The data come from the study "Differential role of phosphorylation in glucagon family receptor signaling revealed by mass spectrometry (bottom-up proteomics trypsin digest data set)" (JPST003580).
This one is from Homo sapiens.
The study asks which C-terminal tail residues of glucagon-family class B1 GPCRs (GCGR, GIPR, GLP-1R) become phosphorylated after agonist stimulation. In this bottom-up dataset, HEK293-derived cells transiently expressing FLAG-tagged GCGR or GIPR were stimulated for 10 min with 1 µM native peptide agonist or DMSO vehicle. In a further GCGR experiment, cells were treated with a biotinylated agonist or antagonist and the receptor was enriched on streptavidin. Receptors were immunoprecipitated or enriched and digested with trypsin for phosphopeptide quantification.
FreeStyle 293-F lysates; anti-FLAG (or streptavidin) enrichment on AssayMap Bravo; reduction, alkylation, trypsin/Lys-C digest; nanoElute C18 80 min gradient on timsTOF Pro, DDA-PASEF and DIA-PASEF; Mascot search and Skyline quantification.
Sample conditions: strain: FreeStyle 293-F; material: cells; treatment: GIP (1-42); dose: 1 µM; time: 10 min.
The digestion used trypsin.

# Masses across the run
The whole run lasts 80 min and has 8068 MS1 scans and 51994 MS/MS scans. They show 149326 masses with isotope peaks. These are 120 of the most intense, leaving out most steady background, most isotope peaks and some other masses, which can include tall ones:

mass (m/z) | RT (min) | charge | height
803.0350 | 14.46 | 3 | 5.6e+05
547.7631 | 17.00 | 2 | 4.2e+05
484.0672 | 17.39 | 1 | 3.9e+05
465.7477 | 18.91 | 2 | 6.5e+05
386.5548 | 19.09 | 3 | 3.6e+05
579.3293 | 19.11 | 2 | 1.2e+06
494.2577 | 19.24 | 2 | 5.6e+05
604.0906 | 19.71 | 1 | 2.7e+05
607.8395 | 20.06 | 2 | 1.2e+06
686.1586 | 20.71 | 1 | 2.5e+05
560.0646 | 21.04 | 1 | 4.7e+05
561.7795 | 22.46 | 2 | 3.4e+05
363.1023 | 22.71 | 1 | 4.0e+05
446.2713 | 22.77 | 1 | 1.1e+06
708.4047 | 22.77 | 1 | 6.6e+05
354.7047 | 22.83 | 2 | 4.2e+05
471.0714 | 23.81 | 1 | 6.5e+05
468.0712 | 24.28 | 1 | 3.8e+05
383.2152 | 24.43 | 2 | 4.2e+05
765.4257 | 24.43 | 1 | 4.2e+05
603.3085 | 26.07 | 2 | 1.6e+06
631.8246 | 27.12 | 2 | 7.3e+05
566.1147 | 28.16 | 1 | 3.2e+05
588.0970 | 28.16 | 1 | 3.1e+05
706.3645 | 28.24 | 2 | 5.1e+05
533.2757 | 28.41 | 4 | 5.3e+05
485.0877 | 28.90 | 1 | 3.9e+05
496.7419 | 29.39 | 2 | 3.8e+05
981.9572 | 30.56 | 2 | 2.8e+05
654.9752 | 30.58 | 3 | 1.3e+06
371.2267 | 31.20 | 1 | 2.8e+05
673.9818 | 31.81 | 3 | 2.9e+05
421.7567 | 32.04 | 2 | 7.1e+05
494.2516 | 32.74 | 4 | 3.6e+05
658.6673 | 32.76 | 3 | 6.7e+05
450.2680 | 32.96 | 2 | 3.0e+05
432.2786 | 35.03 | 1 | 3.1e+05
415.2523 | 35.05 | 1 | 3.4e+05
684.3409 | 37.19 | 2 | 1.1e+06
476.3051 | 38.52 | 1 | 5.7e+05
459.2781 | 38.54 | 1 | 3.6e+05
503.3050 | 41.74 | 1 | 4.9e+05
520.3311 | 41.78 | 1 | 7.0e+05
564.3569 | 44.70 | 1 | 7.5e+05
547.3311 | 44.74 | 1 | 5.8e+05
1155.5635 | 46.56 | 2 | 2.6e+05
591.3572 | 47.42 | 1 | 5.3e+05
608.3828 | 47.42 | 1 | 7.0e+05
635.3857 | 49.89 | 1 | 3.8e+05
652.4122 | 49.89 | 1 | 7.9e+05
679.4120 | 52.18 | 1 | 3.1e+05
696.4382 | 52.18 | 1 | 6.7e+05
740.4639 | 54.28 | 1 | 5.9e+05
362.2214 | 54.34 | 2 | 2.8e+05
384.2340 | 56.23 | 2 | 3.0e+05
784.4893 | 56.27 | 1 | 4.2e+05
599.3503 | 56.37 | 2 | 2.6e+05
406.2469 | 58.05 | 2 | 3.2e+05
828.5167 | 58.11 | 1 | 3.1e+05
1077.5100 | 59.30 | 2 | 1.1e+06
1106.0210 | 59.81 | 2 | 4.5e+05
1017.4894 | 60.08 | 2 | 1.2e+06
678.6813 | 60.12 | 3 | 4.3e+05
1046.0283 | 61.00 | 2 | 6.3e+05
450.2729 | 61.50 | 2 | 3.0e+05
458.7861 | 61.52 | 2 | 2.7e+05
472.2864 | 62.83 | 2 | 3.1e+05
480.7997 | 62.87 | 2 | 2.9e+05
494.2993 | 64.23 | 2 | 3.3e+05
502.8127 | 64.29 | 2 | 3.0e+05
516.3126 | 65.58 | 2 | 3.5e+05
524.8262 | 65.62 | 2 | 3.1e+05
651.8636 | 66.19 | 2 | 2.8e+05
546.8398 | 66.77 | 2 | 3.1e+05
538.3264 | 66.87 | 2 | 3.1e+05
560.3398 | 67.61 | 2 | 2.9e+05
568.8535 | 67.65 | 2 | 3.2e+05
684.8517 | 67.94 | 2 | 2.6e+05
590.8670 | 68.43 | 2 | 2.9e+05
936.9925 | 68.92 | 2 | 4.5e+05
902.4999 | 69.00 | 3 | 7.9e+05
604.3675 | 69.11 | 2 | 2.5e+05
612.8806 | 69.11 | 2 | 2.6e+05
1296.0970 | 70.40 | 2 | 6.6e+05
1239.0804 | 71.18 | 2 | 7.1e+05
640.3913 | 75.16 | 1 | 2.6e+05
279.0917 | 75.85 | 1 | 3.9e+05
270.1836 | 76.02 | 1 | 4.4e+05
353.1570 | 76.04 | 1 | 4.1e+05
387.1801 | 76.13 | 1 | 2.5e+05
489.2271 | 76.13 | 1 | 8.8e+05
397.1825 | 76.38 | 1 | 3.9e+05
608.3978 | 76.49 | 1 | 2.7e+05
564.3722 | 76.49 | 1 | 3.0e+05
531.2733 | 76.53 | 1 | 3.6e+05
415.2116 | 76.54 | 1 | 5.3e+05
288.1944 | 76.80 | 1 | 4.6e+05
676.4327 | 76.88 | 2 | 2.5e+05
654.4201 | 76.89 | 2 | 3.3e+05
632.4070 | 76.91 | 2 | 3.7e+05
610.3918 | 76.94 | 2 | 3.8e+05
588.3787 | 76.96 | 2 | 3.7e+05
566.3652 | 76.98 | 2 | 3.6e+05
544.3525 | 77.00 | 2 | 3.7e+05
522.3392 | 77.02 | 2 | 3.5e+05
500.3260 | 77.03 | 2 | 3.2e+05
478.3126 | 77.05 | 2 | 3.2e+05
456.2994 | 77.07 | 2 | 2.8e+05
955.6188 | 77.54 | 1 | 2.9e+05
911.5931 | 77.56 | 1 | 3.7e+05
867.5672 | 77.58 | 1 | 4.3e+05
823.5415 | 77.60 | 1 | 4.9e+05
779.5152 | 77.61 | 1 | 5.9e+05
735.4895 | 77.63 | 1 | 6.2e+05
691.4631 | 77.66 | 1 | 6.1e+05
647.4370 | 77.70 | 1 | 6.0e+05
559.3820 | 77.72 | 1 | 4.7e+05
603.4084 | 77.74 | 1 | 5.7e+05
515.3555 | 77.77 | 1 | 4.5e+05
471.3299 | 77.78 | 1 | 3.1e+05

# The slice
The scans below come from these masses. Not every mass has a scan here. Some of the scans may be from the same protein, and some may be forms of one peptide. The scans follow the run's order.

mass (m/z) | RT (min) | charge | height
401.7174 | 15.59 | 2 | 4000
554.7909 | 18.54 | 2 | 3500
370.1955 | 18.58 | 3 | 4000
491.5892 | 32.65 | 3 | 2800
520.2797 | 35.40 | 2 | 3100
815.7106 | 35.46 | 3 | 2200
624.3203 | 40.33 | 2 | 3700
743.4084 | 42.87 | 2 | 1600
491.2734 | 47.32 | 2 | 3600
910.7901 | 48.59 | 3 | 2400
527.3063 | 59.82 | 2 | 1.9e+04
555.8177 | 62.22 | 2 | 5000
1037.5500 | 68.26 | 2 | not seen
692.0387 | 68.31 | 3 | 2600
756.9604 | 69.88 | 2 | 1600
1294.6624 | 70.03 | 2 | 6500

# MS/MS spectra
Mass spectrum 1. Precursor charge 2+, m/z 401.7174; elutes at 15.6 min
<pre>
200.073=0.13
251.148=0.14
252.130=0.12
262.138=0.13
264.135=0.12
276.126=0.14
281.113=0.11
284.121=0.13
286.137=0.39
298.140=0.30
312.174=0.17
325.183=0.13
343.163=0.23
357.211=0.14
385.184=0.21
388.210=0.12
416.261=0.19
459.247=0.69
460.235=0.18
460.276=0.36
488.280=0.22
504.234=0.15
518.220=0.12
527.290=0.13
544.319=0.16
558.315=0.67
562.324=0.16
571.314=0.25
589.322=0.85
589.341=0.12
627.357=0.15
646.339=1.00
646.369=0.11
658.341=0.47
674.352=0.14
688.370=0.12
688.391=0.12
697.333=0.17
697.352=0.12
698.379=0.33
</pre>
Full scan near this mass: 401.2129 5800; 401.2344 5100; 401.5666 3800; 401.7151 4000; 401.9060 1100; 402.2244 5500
What it could be: none found

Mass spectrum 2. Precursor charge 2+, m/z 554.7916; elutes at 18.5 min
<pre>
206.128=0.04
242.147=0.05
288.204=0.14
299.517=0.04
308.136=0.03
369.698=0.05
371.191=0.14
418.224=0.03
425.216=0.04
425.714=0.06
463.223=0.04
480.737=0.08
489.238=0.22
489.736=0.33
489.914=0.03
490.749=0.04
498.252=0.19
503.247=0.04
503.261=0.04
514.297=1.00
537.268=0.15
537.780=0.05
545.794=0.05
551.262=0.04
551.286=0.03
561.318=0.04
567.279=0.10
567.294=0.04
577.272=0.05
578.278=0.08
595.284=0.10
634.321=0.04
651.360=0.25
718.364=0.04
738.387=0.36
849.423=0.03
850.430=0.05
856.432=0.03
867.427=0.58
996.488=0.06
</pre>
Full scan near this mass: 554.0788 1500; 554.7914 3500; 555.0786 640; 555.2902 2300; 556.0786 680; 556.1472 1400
What it could be:
1. IQESHPELR	99%
Identified fragments: 288.204 (y2+), 514.297 (y4+), 651.360 (y5+), 738.387 (y6+), 369.698 (y6++), 867.427 (y7+), 498.252 (y8++), 242.147 (b2+), 371.191 (b3+), 595.284 (b5+), 634.321 (y5-NH3+), 849.423 (y7-H2O+), 425.216 (y7-H2O++), 425.714 (y7-NH3++), 489.238 (y8-H2O++), 489.736 (y8-NH3++), 577.272 (b5-H2O+), 545.794 (parent-H2O++)

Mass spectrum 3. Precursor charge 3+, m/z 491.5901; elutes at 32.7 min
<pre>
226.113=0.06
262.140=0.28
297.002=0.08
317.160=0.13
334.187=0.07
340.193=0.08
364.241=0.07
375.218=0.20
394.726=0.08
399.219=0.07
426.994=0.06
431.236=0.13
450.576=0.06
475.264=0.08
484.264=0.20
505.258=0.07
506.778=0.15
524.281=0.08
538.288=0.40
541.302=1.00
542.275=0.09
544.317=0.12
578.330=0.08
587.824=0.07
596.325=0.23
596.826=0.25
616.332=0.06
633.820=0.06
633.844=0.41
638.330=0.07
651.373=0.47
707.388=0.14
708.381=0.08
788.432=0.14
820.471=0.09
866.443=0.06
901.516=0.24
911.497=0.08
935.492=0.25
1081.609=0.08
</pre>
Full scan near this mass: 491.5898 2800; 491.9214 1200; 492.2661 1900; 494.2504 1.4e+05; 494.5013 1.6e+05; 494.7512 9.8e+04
What it could be:
1. (cam)-TGQPMIHIYLDK	60%
2. TGQPM(cam)IHIYLDK	15%
The site of the modification is ambiguous.
Identified fragments for the leading candidate: 262.140 (y2+), 538.288 (y4+), 651.373 (y5+), 788.432 (y6+), 901.516 (y7+)

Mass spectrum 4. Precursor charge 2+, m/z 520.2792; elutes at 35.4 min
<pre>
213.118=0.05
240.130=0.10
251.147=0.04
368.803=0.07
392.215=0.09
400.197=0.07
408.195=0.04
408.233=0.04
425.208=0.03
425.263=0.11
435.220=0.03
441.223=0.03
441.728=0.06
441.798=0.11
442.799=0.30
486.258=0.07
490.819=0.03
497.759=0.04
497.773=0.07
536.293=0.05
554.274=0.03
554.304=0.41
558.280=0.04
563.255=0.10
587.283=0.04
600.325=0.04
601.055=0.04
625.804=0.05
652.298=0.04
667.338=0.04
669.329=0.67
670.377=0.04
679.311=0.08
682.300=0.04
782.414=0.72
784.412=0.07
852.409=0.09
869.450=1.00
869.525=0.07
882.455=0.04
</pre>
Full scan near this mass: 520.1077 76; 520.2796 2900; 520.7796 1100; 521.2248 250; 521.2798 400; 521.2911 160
What it could be: unidentified

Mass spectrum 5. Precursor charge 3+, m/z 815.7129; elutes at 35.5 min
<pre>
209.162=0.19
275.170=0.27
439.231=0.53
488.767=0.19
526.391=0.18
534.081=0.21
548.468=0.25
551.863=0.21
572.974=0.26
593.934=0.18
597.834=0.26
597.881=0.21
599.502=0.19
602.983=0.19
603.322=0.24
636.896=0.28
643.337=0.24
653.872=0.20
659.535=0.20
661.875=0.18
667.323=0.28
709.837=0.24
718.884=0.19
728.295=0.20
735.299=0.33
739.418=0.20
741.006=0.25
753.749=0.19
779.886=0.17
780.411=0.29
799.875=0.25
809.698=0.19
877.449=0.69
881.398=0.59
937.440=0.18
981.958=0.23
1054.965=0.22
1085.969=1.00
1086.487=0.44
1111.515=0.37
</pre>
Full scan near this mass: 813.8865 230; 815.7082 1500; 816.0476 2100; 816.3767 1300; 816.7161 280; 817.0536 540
What it could be:
1. SHLM(ox)SLYSAC(cam)SSEVPHGPVDQK	90%
Identified fragments: 275.170 (y2+), 643.337 (y6+), 780.411 (y7+), 877.449 (y8+), 439.231 (y8++), 488.767 (y9++), 937.440 (y17++), 741.006 (y20+++), 735.299 (b13++), 1085.969 (b20++), 667.323 (b6-H2O+), 809.698 (parent-H2O+++)

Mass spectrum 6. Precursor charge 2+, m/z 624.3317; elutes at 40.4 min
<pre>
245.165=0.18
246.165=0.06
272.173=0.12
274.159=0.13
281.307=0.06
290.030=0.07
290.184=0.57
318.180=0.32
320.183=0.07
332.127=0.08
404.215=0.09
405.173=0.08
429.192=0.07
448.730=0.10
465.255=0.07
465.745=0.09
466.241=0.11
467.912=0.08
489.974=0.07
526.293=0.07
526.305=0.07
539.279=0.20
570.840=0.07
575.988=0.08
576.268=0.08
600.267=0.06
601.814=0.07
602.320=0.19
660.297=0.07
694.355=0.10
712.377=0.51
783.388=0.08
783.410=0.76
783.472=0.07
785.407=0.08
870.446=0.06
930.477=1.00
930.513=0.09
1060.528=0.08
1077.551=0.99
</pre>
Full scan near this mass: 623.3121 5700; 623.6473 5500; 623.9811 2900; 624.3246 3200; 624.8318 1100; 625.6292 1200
What it could be:
1. (cam)-LFFAGEHTIR	80%
Identified fragments: 526.305 (y4+), 712.377 (y6+), 783.410 (y7+), 930.477 (y8+), 465.745 (y8++), 1077.551 (y9+), 539.279 (y9++), 318.180 (b2+), 465.255 (b3+), 694.355 (y6-H2O+), 1060.528 (y9-NH3+), 290.184 (a2+)

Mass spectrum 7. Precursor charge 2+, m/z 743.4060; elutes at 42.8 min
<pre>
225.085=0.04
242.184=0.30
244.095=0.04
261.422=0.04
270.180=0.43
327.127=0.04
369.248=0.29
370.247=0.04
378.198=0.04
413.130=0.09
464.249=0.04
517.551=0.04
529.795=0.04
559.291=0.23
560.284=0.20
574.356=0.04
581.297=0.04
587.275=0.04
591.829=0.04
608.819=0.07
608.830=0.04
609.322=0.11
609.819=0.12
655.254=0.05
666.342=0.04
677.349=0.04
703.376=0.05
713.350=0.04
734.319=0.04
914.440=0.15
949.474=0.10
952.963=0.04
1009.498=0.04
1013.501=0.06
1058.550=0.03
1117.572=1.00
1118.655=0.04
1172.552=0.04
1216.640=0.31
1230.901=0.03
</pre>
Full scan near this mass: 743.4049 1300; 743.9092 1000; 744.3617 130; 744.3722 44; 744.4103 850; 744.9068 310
What it could be:
1. (cam)-LVVPASQC(cam)GSLIGK	40%
Identified fragments: 574.356 (y6+), 949.474 (y9+), 1117.572 (y11+), 559.291 (y11++), 1216.640 (y12+), 608.819 (y12++), 270.180 (b2+), 369.248 (b3+), 242.184 (a2+)

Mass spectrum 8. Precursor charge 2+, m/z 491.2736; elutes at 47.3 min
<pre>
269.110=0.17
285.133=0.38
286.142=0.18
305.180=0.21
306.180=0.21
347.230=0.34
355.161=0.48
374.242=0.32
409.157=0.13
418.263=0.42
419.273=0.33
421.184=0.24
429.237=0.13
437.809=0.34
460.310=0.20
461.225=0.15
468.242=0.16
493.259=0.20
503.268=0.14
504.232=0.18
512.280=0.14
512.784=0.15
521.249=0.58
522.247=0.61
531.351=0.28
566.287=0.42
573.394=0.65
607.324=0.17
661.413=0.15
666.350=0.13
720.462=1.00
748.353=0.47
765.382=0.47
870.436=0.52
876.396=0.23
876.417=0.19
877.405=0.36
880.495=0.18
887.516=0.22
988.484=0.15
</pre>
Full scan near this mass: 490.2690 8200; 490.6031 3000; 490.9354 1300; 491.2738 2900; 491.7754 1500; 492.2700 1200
What it could be:
1. TC(cam)FIILSK	99%
Identified fragments: 347.230 (y3+), 460.310 (y4+), 573.394 (y5+), 720.462 (y6+), 880.495 (y7+), 409.157 (b3+), 522.247 (b4+), 504.232 (b4-H2O+), 374.242 (FII internal)

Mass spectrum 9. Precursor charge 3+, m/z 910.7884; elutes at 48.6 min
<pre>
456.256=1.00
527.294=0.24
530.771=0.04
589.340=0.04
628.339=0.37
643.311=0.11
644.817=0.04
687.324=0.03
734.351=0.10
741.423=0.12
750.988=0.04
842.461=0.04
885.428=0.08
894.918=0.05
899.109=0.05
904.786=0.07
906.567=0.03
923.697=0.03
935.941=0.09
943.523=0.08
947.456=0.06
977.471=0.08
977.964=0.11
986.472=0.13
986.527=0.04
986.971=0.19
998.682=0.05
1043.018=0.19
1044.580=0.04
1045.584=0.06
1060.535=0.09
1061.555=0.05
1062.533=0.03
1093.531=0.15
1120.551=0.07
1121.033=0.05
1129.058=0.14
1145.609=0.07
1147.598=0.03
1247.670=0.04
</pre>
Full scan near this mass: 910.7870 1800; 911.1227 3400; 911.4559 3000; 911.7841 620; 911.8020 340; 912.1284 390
What it could be:
1. (cam)-PAHLLQDDISSSYTTTTTITAPPSR	20%
2. PAH(cam)LLQDDISSSYTTTTTITAPPSR	10%
The site of the modification is ambiguous.
Identified fragments for the leading candidate: 456.256 (y4+), 527.294 (y5+), 628.339 (y6+), 741.423 (y7+), 842.461 (y8+), 943.523 (y9+), 1044.580 (y10+), 1145.609 (y11+), 589.340 (b5+), 947.456 (b8+), 1060.535 (b9+), 530.771 (b9++), 734.351 (b13-NH3++), 885.428 (b16-H2O++), 935.941 (b17-H2O++), 986.472 (b18-H2O++), 986.971 (b18-NH3++), 1043.018 (b19-H2O++), 1093.531 (b20-H2O++), 1129.058 (b21-H2O++), 904.786 (parent-H2O+++)

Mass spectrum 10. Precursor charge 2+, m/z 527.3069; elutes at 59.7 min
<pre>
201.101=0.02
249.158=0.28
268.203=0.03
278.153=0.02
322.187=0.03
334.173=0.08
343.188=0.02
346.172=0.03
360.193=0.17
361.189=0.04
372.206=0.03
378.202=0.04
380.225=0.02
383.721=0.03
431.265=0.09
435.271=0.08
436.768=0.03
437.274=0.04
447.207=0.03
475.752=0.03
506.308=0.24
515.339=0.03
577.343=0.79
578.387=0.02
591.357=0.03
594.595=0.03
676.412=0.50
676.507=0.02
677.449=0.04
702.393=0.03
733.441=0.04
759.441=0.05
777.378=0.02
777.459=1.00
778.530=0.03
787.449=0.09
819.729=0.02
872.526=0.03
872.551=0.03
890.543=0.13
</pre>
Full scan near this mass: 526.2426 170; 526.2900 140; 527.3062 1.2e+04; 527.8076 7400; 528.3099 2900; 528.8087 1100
What it could be:
1. YLTVAAIFR	99%
Identified fragments: 322.187 (y2+), 435.271 (y3+), 506.308 (y4+), 577.343 (y5+), 676.412 (y6+), 777.459 (y7+), 890.543 (y8+), 378.202 (b3+), 380.225 (y7-H2O++), 872.526 (y8-H2O+), 436.768 (y8-H2O++), 360.193 (b3-H2O+), 249.158 (a2+)

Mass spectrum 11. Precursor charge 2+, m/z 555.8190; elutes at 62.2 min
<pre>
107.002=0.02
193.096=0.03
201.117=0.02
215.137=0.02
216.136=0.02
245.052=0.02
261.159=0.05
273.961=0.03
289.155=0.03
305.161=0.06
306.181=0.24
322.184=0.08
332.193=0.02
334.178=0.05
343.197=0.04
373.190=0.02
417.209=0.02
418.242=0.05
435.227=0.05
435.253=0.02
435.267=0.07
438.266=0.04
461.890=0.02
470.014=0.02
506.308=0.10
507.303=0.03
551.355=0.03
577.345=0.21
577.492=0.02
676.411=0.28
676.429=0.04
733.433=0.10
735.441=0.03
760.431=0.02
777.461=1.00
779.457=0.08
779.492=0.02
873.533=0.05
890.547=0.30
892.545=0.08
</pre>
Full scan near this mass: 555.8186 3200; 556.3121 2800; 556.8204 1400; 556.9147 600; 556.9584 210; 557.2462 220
Against scan 10, the neutral mass is about 57.02 Da heavier. Recurring here: that scan's y2+, y3+, y4+, y5+, y6+, y7+ and y8+. Moved by the same mass: that scan's b3+ to 435.227.
What it could be:
1. (cam)-YLTVAAIFR	85%
Identified fragments: 322.184 (y2+), 435.267 (y3+), 506.308 (y4+), 577.345 (y5+), 676.411 (y6+), 777.461 (y7+), 890.547 (y8+), 334.178 (b2+), 435.227 (b3+), 305.161 (y2-NH3+), 418.242 (y3-NH3+), 760.431 (y7-NH3+), 873.533 (y8-NH3+), 417.209 (b3-H2O+), 193.096 (a1+), 306.181 (a2+), 215.137 (LT internal), 261.159 (IF internal), 343.197 (TVAA internal)

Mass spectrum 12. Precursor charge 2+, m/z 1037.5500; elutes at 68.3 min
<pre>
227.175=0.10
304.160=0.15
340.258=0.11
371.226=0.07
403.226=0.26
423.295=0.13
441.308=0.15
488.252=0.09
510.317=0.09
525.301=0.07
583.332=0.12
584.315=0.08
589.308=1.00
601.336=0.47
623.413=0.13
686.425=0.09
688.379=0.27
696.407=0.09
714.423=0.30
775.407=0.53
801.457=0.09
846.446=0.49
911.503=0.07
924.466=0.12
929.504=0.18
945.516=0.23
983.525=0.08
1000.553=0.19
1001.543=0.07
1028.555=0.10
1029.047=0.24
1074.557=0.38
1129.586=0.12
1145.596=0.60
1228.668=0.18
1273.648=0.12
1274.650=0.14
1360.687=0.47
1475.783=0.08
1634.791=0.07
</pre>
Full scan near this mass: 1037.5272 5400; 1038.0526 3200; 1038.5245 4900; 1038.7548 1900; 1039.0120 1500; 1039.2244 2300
What it could be:
1. LLLTC(cam)LSQAEVASVWVER	99%
Identified fragments: 304.160 (y2+), 403.226 (y3+), 589.308 (y4+), 688.379 (y5+), 775.407 (y6+), 846.446 (y7+), 945.516 (y8+), 1074.557 (y9+), 1145.596 (y10+), 1273.648 (y11+), 1360.687 (y12+), 924.466 (y16++), 227.175 (b2+), 340.258 (b3+), 441.308 (b4+), 601.336 (b5+), 714.423 (b6+), 801.457 (b7+), 929.504 (b8+), 1000.553 (b9+), 1129.586 (b10+), 1228.668 (b11+), 423.295 (b4-H2O+), 583.332 (b5-H2O+), 696.407 (b6-H2O+), 911.503 (b8-H2O+), 983.525 (b9-NH3+), 686.425 (a6+), 1028.555 (parent-H2O++), 1029.047 (parent-NH3++), 488.252 (LLTC(cam) internal), 1274.650 (y11+ isotope)

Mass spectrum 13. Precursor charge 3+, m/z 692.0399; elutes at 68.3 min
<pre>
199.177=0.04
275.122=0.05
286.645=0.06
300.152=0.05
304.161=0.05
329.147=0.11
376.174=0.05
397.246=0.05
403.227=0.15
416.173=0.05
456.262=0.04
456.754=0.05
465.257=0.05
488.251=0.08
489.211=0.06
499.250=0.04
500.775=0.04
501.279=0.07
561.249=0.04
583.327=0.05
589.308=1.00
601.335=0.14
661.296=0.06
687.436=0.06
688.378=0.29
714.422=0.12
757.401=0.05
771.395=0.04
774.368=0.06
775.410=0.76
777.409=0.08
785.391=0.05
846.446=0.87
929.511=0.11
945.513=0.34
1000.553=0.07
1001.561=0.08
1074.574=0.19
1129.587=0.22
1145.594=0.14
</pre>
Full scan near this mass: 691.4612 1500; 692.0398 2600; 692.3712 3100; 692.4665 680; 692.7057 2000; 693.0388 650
The same neutral mass as scan 12, in a different charge state and at about the same time. Shared peaks include that scan's y2+, y3+, y4+, y5+, y6+, y7+, y8+ and y10+.
What it could be:
1. LLLTC(cam)LSQAEVASVWVER	99%
Identified fragments: 304.161 (y2+), 403.227 (y3+), 589.308 (y4+), 688.378 (y5+), 775.410 (y6+), 846.446 (y7+), 945.513 (y8+), 1145.594 (y10+), 601.335 (b5+), 714.422 (b6+), 929.511 (b8+), 1000.553 (b9+), 1129.587 (b10+), 286.645 (y4-NH3++), 757.401 (y6-H2O+), 583.327 (b5-H2O+), 300.152 (AEV internal), 329.147 (QAE internal), 488.251 (LLTC(cam) internal), 489.211 (C(cam)LSQ internal), 1001.561 (b9+ isotope)

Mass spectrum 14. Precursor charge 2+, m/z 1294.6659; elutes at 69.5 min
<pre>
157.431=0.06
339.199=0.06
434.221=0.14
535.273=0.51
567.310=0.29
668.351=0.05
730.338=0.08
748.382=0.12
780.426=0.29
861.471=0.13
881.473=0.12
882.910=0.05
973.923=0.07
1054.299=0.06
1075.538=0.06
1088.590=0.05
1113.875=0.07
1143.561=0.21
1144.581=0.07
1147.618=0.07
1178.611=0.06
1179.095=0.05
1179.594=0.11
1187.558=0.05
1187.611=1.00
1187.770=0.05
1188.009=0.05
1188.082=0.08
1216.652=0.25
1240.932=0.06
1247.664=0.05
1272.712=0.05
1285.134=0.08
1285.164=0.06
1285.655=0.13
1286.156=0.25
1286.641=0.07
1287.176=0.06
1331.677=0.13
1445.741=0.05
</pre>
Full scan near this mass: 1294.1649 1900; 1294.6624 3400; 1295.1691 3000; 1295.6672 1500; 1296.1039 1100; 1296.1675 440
What it could be:
1. (cam)-GVPQIEVTFDIDANGILSVTATDR	25%
Identified fragments: 1445.741 (y14+), 1075.538 (y20++), 1188.082 (y22++), 780.426 (b7+), 881.473 (b8+), 1143.561 (b10+), 1179.095 (y22-H2O++), 1179.594 (y22-NH3++), 1285.655 (parent-H2O++), 1286.156 (parent-NH3++), 339.199 (PQI internal), 567.310 (PQIEV internal)

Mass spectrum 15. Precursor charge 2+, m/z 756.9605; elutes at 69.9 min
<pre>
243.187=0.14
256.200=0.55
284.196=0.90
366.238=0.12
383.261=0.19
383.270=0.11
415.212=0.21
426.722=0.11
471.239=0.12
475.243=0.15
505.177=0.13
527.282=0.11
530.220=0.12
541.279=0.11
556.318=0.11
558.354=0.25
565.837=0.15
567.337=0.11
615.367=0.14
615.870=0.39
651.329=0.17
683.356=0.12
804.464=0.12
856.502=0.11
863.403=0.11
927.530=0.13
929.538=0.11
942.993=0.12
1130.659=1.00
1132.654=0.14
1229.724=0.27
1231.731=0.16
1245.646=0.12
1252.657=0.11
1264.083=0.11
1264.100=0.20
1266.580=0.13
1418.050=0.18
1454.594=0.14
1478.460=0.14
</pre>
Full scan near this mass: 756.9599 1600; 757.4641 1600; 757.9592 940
What it could be:
1. (cam)-LLVPTQFVGAIIGK	40%
Identified fragments: 558.354 (y6+), 1130.659 (y11+), 565.837 (y11++), 1229.724 (y12+), 615.367 (y12++), 284.196 (b2+), 383.261 (b3+), 856.502 (b7+), 256.200 (a2+)

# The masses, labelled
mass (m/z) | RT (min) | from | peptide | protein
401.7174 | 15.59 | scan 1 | no label | -
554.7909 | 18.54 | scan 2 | IQESHPELR | SFXN1
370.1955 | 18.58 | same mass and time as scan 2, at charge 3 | IQESHPELR | SFXN1
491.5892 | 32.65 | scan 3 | (cam)-TGQPMIHIYLDK (uncertain) | EWSR1, if the peptide is right
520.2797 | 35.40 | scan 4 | no label | -
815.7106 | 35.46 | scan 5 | SHLM(ox)SLYSAC(cam)SSEVPHGPVDQK | BAG2
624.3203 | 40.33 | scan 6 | (cam)-LFFAGEHTIR (uncertain) | KDM1A, if the peptide is right
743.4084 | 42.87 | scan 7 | (cam)-LVVPASQC(cam)GSLIGK (only a guess) | PCBP2 (or a close relative), if the peptide is right
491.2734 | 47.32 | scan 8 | TC(cam)FIILSK | XPOT
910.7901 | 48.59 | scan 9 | (cam)-PAHLLQDDISSSYTTTTTITAPPSR (only a guess) | SCD, if the peptide is right
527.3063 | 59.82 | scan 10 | YLTVAAIFR | TUBB2B (or a close relative)
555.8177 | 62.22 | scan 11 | (cam)-YLTVAAIFR | TUBB2B (or a close relative)
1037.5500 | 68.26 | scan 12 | LLLTC(cam)LSQAEVASVWVER | SAAL1
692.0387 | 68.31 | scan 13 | LLLTC(cam)LSQAEVASVWVER | SAAL1
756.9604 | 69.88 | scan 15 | (cam)-LLVPTQFVGAIIGK (only a guess) | IGF2BP3 (or a close relative), if the peptide is right
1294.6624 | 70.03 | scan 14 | (cam)-GVPQIEVTFDIDANGILSVTATDR (only a guess) | HSPA6, if the peptide is right